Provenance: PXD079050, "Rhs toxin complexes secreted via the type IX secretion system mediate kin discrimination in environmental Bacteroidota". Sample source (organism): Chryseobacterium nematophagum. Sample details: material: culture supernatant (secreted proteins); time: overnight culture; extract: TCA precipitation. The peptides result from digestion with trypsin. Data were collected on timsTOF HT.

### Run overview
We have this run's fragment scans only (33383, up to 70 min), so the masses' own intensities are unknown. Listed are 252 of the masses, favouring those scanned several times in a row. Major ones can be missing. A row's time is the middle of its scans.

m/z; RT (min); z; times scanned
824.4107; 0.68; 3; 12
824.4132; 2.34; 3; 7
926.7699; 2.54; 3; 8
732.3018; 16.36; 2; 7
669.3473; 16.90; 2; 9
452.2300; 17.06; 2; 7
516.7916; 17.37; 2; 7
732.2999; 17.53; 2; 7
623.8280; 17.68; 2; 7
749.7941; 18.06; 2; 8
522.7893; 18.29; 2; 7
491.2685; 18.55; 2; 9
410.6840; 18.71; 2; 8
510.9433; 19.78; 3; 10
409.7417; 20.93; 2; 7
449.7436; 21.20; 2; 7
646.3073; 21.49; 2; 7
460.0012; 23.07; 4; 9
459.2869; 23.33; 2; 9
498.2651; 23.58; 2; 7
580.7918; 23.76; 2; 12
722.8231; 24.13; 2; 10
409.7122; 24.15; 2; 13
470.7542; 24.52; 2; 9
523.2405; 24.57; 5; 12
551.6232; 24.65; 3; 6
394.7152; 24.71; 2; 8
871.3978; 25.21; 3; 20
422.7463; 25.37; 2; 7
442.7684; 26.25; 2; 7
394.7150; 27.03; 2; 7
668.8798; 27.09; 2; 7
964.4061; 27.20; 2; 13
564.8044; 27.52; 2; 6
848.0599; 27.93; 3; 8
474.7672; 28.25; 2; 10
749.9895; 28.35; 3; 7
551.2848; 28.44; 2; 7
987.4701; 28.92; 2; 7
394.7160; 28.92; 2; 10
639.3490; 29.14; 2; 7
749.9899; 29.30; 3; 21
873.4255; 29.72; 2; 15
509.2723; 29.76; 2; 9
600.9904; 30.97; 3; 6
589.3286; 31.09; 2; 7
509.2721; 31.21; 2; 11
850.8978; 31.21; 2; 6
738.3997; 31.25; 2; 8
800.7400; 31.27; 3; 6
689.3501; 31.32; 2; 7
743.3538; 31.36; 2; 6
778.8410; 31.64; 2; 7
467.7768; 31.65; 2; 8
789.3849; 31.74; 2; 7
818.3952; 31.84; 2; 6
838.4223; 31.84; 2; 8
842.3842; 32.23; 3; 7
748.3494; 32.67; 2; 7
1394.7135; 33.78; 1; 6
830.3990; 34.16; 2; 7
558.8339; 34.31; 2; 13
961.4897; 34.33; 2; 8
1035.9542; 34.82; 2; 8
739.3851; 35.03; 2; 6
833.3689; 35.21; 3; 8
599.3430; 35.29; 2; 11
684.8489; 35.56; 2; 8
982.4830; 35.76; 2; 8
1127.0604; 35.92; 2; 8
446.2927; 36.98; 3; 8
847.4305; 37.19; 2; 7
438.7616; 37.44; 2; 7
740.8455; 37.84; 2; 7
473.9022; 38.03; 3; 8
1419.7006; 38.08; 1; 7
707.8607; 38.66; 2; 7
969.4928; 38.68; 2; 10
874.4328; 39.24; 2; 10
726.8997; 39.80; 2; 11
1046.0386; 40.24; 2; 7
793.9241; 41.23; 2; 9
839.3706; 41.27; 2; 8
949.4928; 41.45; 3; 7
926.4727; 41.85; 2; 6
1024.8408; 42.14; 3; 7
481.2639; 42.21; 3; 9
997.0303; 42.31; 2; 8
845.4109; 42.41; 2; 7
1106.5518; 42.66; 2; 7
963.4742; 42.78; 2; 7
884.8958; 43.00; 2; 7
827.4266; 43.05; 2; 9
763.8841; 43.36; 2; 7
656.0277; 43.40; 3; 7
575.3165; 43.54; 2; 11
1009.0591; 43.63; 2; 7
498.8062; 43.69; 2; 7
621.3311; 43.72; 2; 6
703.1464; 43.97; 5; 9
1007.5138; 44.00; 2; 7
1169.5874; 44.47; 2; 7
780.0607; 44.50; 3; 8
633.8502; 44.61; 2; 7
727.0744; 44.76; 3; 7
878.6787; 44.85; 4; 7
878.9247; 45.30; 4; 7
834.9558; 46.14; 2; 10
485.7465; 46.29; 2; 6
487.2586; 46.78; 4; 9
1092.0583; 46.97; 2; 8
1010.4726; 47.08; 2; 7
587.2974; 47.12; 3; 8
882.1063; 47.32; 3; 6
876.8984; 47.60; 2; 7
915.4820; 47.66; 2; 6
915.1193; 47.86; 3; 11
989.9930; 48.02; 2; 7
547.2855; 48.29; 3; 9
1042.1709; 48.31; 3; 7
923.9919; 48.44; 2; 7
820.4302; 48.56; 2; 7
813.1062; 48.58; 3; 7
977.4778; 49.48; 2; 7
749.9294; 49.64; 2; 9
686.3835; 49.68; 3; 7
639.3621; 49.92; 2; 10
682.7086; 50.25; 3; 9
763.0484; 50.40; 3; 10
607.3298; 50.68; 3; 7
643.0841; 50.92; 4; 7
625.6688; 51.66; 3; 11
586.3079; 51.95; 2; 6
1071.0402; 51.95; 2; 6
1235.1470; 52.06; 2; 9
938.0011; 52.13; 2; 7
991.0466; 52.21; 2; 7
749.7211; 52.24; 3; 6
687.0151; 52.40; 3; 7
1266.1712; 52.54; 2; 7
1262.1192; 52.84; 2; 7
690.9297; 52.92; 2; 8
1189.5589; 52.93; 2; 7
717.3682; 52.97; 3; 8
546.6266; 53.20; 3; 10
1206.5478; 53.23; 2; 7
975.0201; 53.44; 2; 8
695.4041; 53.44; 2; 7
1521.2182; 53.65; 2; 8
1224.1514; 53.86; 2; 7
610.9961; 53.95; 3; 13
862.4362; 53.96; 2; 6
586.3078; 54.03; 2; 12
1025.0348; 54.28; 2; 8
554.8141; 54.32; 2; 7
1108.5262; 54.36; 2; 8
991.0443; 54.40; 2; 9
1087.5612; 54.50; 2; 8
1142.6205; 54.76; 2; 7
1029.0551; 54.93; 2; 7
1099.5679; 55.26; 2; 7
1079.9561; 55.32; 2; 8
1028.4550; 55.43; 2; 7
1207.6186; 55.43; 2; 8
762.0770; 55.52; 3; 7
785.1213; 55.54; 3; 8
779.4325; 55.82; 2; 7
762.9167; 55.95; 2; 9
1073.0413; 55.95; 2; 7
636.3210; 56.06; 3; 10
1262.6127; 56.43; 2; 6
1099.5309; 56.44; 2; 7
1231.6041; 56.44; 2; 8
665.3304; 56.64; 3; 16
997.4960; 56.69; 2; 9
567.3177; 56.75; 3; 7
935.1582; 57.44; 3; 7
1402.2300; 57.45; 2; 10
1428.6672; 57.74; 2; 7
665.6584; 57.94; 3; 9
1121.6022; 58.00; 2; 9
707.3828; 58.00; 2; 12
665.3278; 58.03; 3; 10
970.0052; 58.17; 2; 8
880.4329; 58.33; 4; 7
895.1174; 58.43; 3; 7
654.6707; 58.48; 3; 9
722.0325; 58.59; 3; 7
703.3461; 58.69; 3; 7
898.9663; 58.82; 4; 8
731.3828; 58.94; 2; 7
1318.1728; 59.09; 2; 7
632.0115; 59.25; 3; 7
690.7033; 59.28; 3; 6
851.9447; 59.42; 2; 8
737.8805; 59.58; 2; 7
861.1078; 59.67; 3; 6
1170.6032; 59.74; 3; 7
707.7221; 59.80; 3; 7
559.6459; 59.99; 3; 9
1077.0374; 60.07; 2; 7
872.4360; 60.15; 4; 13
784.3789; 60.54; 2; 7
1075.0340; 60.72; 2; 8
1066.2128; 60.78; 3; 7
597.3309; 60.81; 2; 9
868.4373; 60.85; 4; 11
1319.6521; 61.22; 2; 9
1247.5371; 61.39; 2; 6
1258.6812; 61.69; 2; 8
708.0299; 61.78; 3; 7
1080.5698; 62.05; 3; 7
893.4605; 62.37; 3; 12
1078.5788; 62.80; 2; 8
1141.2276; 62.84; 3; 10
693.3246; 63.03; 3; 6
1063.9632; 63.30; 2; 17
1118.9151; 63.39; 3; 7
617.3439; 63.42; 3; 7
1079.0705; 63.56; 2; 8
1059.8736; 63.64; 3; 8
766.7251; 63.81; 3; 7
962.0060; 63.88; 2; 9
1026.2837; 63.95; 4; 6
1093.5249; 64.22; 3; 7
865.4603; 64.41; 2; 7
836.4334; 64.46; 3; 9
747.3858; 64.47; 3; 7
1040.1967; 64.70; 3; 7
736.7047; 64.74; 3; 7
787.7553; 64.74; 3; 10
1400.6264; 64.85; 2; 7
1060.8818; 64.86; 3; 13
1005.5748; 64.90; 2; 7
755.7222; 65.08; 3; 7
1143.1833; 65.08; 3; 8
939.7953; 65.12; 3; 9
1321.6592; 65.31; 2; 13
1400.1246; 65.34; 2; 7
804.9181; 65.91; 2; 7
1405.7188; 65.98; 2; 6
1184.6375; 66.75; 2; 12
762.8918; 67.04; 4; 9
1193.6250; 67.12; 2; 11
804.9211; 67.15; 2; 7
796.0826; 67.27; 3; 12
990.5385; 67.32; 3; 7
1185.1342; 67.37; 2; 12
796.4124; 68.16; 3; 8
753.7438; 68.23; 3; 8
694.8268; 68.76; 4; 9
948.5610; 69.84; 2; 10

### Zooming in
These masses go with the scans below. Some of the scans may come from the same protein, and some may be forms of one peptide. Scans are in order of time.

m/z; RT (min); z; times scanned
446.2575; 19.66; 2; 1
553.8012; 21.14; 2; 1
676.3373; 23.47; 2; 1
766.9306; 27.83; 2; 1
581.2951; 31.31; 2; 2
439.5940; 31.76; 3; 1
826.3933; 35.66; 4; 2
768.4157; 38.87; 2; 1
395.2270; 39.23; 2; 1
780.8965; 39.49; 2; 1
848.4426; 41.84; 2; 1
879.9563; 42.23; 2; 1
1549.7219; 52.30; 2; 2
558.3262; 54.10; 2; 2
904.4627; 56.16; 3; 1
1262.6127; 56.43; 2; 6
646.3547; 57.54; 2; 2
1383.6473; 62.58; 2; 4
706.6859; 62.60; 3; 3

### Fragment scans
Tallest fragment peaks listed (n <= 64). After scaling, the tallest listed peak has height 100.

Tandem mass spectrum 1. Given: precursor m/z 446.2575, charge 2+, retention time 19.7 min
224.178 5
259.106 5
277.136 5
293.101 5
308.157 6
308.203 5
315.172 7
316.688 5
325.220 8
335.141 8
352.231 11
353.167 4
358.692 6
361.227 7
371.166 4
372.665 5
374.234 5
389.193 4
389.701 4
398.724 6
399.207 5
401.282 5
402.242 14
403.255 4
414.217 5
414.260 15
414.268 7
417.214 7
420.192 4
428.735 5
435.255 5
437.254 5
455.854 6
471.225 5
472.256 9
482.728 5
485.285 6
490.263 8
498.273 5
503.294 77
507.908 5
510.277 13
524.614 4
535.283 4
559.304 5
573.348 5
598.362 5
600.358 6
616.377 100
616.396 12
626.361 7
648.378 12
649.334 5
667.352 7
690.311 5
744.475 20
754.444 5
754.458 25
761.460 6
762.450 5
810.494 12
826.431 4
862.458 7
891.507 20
Top hit: M(ox)KITLNR
Est. probability: 0.95
Other contenders: none
From: OsmC family peroxiredoxin (D1632_04230, A0A3M7LFE2)
Fragment annotation: 259.106: b2-17 | 361.227: a3 | 402.242: y3 | 414.260: p-64^2+ | 437.254: p-18^2+ | 472.256: b4-18 | 485.285: y4-18 | 490.263: b4 | 503.294: y4 | 598.362: y5-18 | 616.377: y5 | 744.475: y6 | 891.507: p

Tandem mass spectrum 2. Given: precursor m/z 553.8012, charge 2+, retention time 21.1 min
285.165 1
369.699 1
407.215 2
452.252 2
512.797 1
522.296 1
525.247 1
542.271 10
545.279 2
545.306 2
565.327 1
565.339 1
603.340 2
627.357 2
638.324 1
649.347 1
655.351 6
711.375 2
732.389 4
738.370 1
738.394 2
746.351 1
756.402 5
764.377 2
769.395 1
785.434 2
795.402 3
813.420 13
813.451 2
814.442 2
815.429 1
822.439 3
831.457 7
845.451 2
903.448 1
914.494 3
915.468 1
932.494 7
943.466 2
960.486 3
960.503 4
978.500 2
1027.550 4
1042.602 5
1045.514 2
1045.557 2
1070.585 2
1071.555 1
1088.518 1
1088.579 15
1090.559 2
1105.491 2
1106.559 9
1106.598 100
Top hit: QRQEITGFK
Est. probability: 0.99
Other contenders: none
From: OsmC family peroxiredoxin (D1632_04230, A0A3M7LFE2)
Fragment annotation: 285.165: b2 | 369.699: b6-18^2+ | 407.215: b7^2+ | 452.252: y4 | 525.247: b4-17 | 542.271: b4 | 545.279: p-17^2+ | 565.339: y5 | 627.357: a5 | 638.324: b5-17 | 655.351: b5 | 738.394: b6-18 | 756.402: b6 | 785.434: a7 | 795.402: b7-18 | 813.420: b7 | 822.439: y7 | 932.494: a8 | 943.466: b8-17 | 960.486: b8 | 1106.598: p

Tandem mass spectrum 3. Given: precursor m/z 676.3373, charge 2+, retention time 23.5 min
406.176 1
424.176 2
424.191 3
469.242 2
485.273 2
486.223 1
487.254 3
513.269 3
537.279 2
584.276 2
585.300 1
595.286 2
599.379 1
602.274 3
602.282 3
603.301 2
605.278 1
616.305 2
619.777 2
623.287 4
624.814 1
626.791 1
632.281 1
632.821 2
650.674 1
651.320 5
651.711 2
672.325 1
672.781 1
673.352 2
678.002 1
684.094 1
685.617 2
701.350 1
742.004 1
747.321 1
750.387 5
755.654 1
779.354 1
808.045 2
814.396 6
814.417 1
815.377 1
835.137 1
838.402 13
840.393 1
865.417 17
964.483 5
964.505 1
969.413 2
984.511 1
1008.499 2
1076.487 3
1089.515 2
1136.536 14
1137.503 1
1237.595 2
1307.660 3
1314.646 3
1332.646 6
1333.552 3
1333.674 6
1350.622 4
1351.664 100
Top hit: SKGDVDVNQFSR
Est. probability: 0.99
Other contenders: none
From: Bifunctional oligoribonuclease/PAP phosphatase NrnA (D1631_17760, A0A3M7TL29)
Fragment annotation: 469.242: b5-18 | 487.254: b5 | 537.279: y4 | 584.276: b6-18 | 602.282: b6 | 632.821: y11^2+ | 651.320: y5 | 673.352: a7 | 701.350: b7 | 750.387: y6 | 815.377: b8 | 865.417: y7 | 964.483: y8 | 1136.536: y10 | 1351.664: p

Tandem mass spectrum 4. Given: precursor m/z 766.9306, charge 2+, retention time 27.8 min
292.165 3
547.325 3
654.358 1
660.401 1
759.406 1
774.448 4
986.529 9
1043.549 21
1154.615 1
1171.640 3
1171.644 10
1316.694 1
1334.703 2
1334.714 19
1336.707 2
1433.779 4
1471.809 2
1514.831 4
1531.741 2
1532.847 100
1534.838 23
Top hit: VVYKGPDNTVITAR
Est. probability: 0.99
Other contenders: none
From: Linear amide C-N hydrolase (D1632_07105, A0A3M7LD05)
Fragment annotation: 547.325: b5 | 660.401: y6 | 759.406: b7 | 774.448: y7 | 986.529: y9 | 1043.549: y10 | 1154.615: y11-17 | 1171.644: y11 | 1316.694: y12-18 | 1334.703: y12 | 1433.779: y13 | 1532.847: p

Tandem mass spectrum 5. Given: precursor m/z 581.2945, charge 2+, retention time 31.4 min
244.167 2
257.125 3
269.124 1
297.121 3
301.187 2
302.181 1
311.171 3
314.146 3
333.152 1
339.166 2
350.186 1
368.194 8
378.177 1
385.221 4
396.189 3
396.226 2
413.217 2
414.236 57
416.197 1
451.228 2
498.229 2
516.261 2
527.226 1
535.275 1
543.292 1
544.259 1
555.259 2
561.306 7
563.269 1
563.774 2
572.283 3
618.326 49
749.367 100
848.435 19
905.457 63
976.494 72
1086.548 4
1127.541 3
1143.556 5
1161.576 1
Top hit: LNMNLYEHK
Est. probability: 0.35
Other contenders: anything else 0.65
From: Phytanoyl-CoA dioxygenase (D1632_06980, A0A3M7LBL6), if the peptide is right
Fragment annotation: 396.189: y3-17 | 413.217: y3 | 572.283: p-18^2+ | 749.367: b6 | 1161.576: p

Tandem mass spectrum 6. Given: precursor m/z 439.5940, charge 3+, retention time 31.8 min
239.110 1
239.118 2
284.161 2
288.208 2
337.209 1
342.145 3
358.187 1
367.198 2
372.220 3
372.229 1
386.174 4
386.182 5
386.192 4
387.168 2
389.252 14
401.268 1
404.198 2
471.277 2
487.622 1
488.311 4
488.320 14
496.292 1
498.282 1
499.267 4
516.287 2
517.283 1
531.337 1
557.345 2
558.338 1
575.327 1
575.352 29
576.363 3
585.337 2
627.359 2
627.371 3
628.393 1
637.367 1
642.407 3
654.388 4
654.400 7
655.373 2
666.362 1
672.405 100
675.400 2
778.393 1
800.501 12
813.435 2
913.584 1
Top hit: QQFIKPSVTLR
Est. probability: 0.99
Other contenders: none
From: Small ribosomal subunit protein bS21 (rpsU, A0A3M7L5Q2)
Fragment annotation: 239.118: b2-18 | 284.161: PSV internal | 386.182: b3-18 | 387.168: b3-17 | 389.252: y3 | 404.198: b3 | 488.320: y4 | 499.267: b4-18 | 517.283: b4 | 557.345: y5-18 | 575.352: y5 | 627.359: b5-18 | 654.388: y6-18 | 655.373: y6-17 | 672.405: y6 | 800.501: y7 | 913.584: y8

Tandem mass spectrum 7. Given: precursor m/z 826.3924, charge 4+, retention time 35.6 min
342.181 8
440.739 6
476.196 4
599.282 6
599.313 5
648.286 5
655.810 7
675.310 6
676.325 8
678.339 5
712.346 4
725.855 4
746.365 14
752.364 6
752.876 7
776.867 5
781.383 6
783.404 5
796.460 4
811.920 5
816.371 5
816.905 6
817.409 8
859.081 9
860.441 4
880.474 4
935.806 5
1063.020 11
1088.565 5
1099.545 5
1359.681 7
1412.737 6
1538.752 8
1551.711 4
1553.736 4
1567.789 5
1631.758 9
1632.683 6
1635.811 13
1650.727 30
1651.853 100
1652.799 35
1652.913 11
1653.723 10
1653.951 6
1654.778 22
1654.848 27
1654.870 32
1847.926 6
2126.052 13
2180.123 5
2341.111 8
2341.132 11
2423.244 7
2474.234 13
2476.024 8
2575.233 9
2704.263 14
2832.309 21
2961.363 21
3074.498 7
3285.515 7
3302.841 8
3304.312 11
Top hit: NNIQEEAYSEPHVTTSPSTEDLLAEEKDR
Est. probability: 0.90
Other contenders: none
From: Protein GrpE (grpE, A0A3M7L9C8)
Fragment annotation: 342.181: b3 | 599.282: b5 | 676.325: y5 | 859.081: y23^3+ | 860.441: y7 | 1063.020: y19^2+ | 1088.565: y9 | 2341.111: y21 | 2575.233: y23 | 2704.263: y24 | 2961.363: y26 | 3074.498: y27

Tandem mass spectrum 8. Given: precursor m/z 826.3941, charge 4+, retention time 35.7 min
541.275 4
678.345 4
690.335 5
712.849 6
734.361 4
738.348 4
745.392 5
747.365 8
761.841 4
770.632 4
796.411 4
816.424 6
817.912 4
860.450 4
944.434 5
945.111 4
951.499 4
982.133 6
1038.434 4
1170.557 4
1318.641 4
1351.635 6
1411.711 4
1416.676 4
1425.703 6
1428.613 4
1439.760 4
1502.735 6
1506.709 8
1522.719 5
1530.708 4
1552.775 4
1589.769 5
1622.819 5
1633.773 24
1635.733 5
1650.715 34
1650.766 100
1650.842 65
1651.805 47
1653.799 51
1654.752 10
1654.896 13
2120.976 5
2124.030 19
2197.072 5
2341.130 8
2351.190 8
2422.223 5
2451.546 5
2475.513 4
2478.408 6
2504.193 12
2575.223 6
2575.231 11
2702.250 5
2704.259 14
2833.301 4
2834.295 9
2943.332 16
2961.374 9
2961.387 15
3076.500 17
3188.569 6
Same precursor as scan 7 and at about the same time. The peaks in common include scan 7's y7, y21, y23, y24 and y26.
Top hit: NNIQEEAYSEPHVTTSPSTEDLLAEEKDR
Est. probability: 0.90
Other contenders: none
From: Protein GrpE (grpE, A0A3M7L9C8)
Fragment annotation: 747.365: y6 | 860.450: y7 | 945.111: y25^3+ | 1318.641: y11 | 1502.735: y13 | 1589.769: y14 | 2341.130: y21 | 2504.193: y22 | 2575.223: y23 | 2704.259: y24 | 2833.301: y25 | 2834.295: y25 M+1 | 2943.332: y26-18 | 2961.374: y26

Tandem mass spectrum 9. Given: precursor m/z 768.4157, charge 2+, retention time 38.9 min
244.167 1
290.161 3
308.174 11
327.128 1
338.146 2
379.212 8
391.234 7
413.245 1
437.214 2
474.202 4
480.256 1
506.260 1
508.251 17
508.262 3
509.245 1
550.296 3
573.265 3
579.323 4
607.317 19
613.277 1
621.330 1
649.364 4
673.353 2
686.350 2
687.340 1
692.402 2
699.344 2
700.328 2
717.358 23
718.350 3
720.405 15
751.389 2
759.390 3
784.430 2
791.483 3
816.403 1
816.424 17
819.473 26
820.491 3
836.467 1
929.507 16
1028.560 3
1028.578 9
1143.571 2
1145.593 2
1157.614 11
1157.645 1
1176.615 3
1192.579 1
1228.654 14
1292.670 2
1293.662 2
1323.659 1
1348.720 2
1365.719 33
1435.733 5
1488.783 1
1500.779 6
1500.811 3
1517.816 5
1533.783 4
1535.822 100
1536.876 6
Top hit: GIHAEVIVPNDFPK
Est. probability: 0.99
Other contenders: none
From: Bifunctional oligoribonuclease/PAP phosphatase NrnA (D1631_17760, A0A3M7TL29)
Fragment annotation: 244.167: y2 | 290.161: b3-18 | 308.174: b3 | 327.128: PND internal | 338.146: HAE internal | 379.212: b4 | 391.234: y3 | 437.214: HAEV internal | 474.202: PNDF internal | 480.256: a5 | 506.260: y4 | 508.251: b5 | 579.323: y10^2+ | 607.317: b6 | 686.350: b13-18^2+ | 699.344: y6-18 | 700.328: y6-17 | 717.358: y6 | 720.405: b7 | 791.483: a8 | 816.424: y7 | 819.473: b8 | 929.507: y8 | 1028.578: y9 | 1145.593: b11 | 1157.614: y10 | 1228.654: y11 | 1292.670: b12 | 1293.662: b12 M+1 | 1365.719: y12 | 1535.822: p

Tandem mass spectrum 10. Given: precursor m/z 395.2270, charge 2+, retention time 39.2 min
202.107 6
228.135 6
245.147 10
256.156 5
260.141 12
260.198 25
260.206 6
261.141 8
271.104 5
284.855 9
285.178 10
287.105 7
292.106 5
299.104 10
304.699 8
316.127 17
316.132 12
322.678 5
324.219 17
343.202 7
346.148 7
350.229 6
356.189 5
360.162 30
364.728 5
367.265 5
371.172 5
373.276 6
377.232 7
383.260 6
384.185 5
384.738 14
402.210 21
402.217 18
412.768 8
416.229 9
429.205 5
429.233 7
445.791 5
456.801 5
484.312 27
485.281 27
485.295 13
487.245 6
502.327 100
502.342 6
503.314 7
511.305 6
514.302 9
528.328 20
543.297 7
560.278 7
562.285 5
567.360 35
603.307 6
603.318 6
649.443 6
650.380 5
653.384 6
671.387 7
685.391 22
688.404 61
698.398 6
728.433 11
Top hit: unassigned

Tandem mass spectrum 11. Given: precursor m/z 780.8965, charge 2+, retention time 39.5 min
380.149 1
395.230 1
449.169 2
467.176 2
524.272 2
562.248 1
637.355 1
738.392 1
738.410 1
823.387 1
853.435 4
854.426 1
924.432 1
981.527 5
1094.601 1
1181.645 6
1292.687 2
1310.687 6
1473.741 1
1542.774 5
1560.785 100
Top hit: SYESLKDTIETFK
Est. probability: 0.99
Other contenders: none
From: Bifunctional oligoribonuclease/PAP phosphatase NrnA (D1631_17760, A0A3M7TL29)
Fragment annotation: 380.149: b3 | 395.230: y3 | 449.169: b4-18 | 467.176: b4 | 524.272: y4 | 562.248: b5-18 | 637.355: y5 | 738.410: y6 | 823.387: b7 | 853.435: y7 | 924.432: b8 | 981.527: y8 | 1094.601: y9 | 1181.645: y10 | 1292.687: y11-18 | 1310.687: y11 | 1473.741: y12 | 1560.785: p

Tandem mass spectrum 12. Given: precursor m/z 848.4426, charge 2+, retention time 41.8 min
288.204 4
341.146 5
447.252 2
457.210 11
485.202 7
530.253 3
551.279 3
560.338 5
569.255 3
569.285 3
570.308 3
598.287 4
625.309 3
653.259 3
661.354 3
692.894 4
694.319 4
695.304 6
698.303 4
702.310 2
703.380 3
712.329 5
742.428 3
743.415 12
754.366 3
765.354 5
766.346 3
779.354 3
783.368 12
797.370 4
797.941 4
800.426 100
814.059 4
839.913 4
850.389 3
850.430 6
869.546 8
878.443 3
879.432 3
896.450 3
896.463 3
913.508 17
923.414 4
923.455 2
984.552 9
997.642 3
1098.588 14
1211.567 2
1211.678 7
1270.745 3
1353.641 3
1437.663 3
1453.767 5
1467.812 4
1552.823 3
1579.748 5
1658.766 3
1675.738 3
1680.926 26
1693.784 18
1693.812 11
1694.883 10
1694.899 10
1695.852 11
Top hit: ASYYINAIPQTADIR
Est. probability: 0.99
Other contenders: none
From: Linear amide C-N hydrolase (D1632_07105, A0A3M7LD05)
Fragment annotation: 288.204: y2 | 457.210: a4 | 485.202: b4 | 598.287: b5 | 694.319: b6-18 | 695.304: b6-17 | 703.380: y6 | 712.329: b6 | 765.354: b7-18 | 766.346: b7-17 | 783.368: b7 | 800.426: y7 | 878.443: b8-18 | 879.432: b8-17 | 896.450: b8 | 913.508: y8 | 984.552: y9 | 1098.588: y10 | 1211.678: y11

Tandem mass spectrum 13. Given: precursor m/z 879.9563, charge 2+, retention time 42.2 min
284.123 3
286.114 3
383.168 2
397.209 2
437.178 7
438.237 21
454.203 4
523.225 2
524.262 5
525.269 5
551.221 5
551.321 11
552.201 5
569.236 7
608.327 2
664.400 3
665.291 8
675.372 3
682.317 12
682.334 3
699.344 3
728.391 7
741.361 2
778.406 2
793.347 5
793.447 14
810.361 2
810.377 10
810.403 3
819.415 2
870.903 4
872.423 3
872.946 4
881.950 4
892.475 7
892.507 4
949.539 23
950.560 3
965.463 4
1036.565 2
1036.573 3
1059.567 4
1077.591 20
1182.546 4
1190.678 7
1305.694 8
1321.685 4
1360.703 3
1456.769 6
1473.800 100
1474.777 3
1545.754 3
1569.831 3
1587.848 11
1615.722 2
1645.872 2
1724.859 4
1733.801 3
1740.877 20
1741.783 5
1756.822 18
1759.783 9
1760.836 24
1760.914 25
Top hit: NGNPADLQGVELIYQK
Est. probability: 0.99
Other contenders: none
From: Protein GrpE (grpE, A0A3M7L9C8)
Fragment annotation: 284.123: PAD internal | 286.114: b3 | 383.168: b4 | 397.209: PADL internal | 437.178: b5-17 | 438.237: y3 | 454.203: b5 | 525.269: PADLQ internal | 551.221: b6-18 | 551.321: y4 | 552.201: b6-17 | 569.236: b6 | 664.400: y5 | 665.291: b7-17 | 682.317: b7 | 728.391: y13-18^2+ | 793.347: b8-17 | 793.447: y6 | 810.377: b8 | 892.507: y7 | 949.539: y8 | 1059.567: y9-18 | 1077.591: y9 | 1190.678: y10 | 1305.694: y11 | 1321.685: b13 | 1456.769: y13-17 | 1473.800: y13 | 1569.831: y14-18 | 1587.848: y14

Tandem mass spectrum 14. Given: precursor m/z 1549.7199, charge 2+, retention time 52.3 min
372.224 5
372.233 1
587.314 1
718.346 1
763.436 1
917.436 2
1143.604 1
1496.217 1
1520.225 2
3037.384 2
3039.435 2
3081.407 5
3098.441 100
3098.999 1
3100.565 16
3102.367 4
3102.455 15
Top hit: INDDFLFEC(cam)TNSQGNSILLDNTSQPGAK
Est. probability: 0.60
Other contenders: anything else 0.40
From: OsmC family peroxiredoxin (D1632_04230, A0A3M7LFE2), if the peptide is right
Fragment annotation: 372.224: y4 | 587.314: y6 | 718.346: b6 | 917.436: y9 | 1143.604: y11 | 3098.441: p

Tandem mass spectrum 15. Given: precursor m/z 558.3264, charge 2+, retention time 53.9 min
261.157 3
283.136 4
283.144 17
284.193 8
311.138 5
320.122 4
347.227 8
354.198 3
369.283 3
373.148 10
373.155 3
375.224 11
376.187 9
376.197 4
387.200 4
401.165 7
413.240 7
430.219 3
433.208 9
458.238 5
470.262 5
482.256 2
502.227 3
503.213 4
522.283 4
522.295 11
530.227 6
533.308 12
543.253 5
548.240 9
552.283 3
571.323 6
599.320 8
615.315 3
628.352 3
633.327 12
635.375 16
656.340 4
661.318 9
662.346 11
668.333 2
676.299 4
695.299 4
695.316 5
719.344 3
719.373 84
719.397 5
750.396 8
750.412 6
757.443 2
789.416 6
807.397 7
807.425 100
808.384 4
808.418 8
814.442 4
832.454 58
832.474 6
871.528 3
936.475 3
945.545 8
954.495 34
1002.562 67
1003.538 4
Top hit: IGILGEWLSK
Est. probability: 0.99
Other contenders: none
From: Bifunctional oligoribonuclease/PAP phosphatase NrnA (D1631_17760, A0A3M7TL29)
Fragment annotation: 284.193: b3 | 347.227: y3 | 373.148: GEW internal | 387.200: WLS internal | 413.240: ILGE internal | 533.308: y4 | 662.346: y5 | 719.373: y6 | 814.442: y7-18 | 832.454: y7 | 945.545: y8 | 1002.562: y9
Looks chimeric with: YFGDLFDLK/2 at m/z 559.28, with 311.138: b2 | 375.224: y3 | 522.295: y4 | 635.375: y5 | 807.425: y7 | 954.495: y8

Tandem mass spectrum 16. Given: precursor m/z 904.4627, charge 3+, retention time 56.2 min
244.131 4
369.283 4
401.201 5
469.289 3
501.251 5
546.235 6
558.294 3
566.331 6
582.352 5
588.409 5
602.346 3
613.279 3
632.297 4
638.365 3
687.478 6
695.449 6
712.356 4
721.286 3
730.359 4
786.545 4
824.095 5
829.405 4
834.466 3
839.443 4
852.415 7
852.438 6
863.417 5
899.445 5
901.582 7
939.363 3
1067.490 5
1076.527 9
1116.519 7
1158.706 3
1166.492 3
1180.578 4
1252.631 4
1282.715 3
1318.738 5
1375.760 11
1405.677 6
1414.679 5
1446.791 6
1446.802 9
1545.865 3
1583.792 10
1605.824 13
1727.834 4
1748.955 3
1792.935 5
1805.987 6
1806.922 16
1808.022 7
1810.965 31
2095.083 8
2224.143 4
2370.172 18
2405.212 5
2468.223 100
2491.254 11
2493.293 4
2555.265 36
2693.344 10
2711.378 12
Top hit: GVSPM(ox)ESMLM(ox)AVAGC(cam)SGIDVVSILKK
Est. probability: 0.45
Other contenders: GVSPM(ox)ESM(ox)LMAVAGC(cam)SGIDVVSILKK 0.40; GVSPMESM(ox)LM(ox)AVAGC(cam)SGIDVVSILKK 0.15
From: OsmC family peroxiredoxin (D1632_04230, A0A3M7LFE2)
Fragment annotation, taking the likeliest candidate: 244.131: b3 | 401.201: DVVS internal | 588.409: y5 | 687.478: y6 | 786.545: y7 | 901.582: y8 | 1158.706: y11 | 1166.492: b11 | 1318.738: y12 | 1375.760: y13 | 1446.802: y14 | 1545.865: y15 | 2095.083: y20 | 2224.143: y21 | 2468.223: y23 | 2491.254: y24-64 | 2555.265: y24

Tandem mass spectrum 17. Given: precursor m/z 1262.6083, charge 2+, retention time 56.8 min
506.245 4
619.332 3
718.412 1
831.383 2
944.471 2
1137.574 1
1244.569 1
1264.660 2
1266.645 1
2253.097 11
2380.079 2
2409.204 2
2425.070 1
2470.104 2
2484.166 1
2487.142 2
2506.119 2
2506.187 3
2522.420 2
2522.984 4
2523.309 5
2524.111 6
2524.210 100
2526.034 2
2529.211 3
Top hit: no confident match

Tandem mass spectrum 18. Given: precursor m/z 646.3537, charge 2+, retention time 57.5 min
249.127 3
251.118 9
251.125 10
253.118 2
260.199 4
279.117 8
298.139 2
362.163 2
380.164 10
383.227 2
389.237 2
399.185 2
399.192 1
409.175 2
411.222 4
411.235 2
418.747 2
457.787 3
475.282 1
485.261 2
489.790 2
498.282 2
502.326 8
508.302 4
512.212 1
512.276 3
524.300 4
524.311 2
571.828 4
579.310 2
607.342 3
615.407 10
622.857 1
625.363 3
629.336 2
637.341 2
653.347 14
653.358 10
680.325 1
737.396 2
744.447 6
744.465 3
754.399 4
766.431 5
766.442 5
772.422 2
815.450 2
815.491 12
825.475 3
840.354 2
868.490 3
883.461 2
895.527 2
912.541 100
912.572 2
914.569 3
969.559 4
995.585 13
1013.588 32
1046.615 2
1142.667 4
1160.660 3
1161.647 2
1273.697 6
Top hit: MFTPAELLEIK
Est. probability: 0.99
Other contenders: none
From: Bifunctional oligoribonuclease/PAP phosphatase NrnA (D1631_17760, A0A3M7TL29)
Fragment annotation: 251.118: a2 | 260.199: y2 | 279.117: b2 | 298.139: PAE internal | 380.164: b3 | 389.237: y3 | 399.185: TPAE internal | 411.222: PAEL internal | 485.261: ELLE internal | 502.326: y4 | 524.311: PAELL internal | 571.828: y10-18^2+ | 615.407: y5 | 637.341: p-18^2+ | 653.347: PAELLE internal | 744.447: y6 | 815.491: y7 | 895.527: y8-17 | 912.541: y8 | 995.585: y9-18 | 1013.588: y9 | 1160.660: y10

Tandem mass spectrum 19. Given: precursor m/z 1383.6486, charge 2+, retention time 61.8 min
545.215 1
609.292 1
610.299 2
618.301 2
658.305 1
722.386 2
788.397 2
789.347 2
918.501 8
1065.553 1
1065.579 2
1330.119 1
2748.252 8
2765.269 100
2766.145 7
Top hit: none found

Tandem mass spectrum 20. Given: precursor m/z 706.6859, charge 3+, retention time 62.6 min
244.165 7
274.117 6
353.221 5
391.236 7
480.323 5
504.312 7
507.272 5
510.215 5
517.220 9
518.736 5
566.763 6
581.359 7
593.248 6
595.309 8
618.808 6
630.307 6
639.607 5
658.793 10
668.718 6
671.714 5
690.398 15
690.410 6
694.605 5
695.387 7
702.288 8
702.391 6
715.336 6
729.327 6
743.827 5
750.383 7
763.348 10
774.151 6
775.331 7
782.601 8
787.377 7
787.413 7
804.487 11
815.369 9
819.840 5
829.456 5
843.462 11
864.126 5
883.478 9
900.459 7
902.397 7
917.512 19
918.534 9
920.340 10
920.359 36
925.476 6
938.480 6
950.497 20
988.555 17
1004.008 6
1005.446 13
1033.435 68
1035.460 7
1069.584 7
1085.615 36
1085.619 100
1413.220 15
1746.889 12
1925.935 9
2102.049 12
Top hit: SMDWRDEIPANLWIFPK
Est. probability: 0.99
Other contenders: none
From: Linear amide C-N hydrolase (D1632_07105, A0A3M7LD05)
Fragment annotation: 244.165: y2 | 391.236: y3 | 504.312: y4 | 517.220: b8^2+ | 690.398: y5 | 695.387: PANLWI internal | 917.512: y7 | 920.359: b7 | 950.497: y15^2+ | 988.555: y8 | 1005.446: a8 | 1033.435: b8 | 1085.615: y9

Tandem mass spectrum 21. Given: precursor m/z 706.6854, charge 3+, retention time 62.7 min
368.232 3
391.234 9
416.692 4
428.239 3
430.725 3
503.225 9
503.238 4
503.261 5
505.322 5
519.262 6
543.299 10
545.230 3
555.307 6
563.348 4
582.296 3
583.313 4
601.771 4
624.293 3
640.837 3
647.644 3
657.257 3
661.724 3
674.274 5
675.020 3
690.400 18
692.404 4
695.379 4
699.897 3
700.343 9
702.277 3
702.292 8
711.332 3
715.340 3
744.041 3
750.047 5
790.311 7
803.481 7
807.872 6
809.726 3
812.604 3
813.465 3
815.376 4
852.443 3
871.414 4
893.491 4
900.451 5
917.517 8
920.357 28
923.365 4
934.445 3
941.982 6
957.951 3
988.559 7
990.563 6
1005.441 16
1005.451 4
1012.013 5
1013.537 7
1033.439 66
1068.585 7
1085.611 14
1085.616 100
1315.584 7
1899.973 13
The same precursor as scan 20 and at about the same time. The peaks in common include scan 20's b7, b8, y3, y5, y7, y8 and y9.
Top hit: SMDWRDEIPANLWIFPK
Est. probability: 0.99
Other contenders: none
From: Linear amide C-N hydrolase (D1632_07105, A0A3M7LD05)
Fragment annotation: 391.234: y3 | 690.400: y5 | 803.481: y6 | 807.872: b13^2+ | 917.517: y7 | 920.357: b7 | 941.982: y15-17^2+ | 988.559: y8 | 1005.441: a8 | 1033.439: b8 | 1068.585: y9-17 | 1085.616: y9 | 1315.584: b11 | 1899.973: y15

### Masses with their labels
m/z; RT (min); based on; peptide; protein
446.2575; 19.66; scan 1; M(ox)KITLNR; OsmC family peroxiredoxin (A0A3M7LFE2)
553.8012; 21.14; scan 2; QRQEITGFK; OsmC family peroxiredoxin (A0A3M7LFE2)
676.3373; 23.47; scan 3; SKGDVDVNQFSR; Bifunctional oligoribonuclease/PAP phosphatase NrnA (A0A3M7TL29)
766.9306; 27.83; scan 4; VVYKGPDNTVITAR; Linear amide C-N hydrolase (A0A3M7LD05)
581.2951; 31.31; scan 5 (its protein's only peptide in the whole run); LNMNLYEHK (only a guess); Phytanoyl-CoA dioxygenase (A0A3M7LBL6), if the peptide is right (rests on one peptide)
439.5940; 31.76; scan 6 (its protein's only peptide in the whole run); QQFIKPSVTLR; rpsU (rests on one peptide)
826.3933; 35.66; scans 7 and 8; NNIQEEAYSEPHVTTSPSTEDLLAEEKDR; grpE
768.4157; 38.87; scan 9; GIHAEVIVPNDFPK; Bifunctional oligoribonuclease/PAP phosphatase NrnA (A0A3M7TL29)
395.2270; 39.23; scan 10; unassigned; -
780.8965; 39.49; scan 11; SYESLKDTIETFK; Bifunctional oligoribonuclease/PAP phosphatase NrnA (A0A3M7TL29)
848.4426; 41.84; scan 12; ASYYINAIPQTADIR; Linear amide C-N hydrolase (A0A3M7LD05)
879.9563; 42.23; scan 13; NGNPADLQGVELIYQK; grpE
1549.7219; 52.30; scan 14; INDDFLFEC(cam)TNSQGNSILLDNTSQPGAK (uncertain); OsmC family peroxiredoxin (A0A3M7LFE2), if the peptide is right
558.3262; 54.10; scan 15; IGILGEWLSK; Bifunctional oligoribonuclease/PAP phosphatase NrnA (A0A3M7TL29)
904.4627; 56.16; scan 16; GVSPM(ox)ESMLM(ox)AVAGC(cam)SGIDVVSILKK (site uncertain); OsmC family peroxiredoxin (A0A3M7LFE2)
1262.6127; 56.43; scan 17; unassigned; -
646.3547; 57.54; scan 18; MFTPAELLEIK; Bifunctional oligoribonuclease/PAP phosphatase NrnA (A0A3M7TL29)
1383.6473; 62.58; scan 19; unassigned; -
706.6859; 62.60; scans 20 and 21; SMDWRDEIPANLWIFPK; Linear amide C-N hydrolase (A0A3M7LD05)

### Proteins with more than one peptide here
- Scans 1, 2 and 16: 3 peptides of OsmC family peroxiredoxin (D1632_04230, A0A3M7LFE2). These scans cover residues 1-7 and 36-70 of its 139 residues. Scan 14 may belong here too.
- Scans 3, 9, 11, 15 and 18: 5 peptides of Bifunctional oligoribonuclease/PAP phosphatase NrnA (D1631_17760, A0A3M7TL29). These scans cover residues 1-11, 47-60, 102-111, 287-298 and 314-326 of its 334 residues.
- Scans 4, 12, 20 and 21: 3 peptides of Linear amide C-N hydrolase (D1632_07105, A0A3M7LD05). These scans cover residues 27-57 and 235-249 of its 350 residues.
- Scans 7, 8 and 13: 2 peptides of Protein GrpE (grpE, A0A3M7L9C8). These scans cover residues 17-45 and 96-111 of its 178 residues.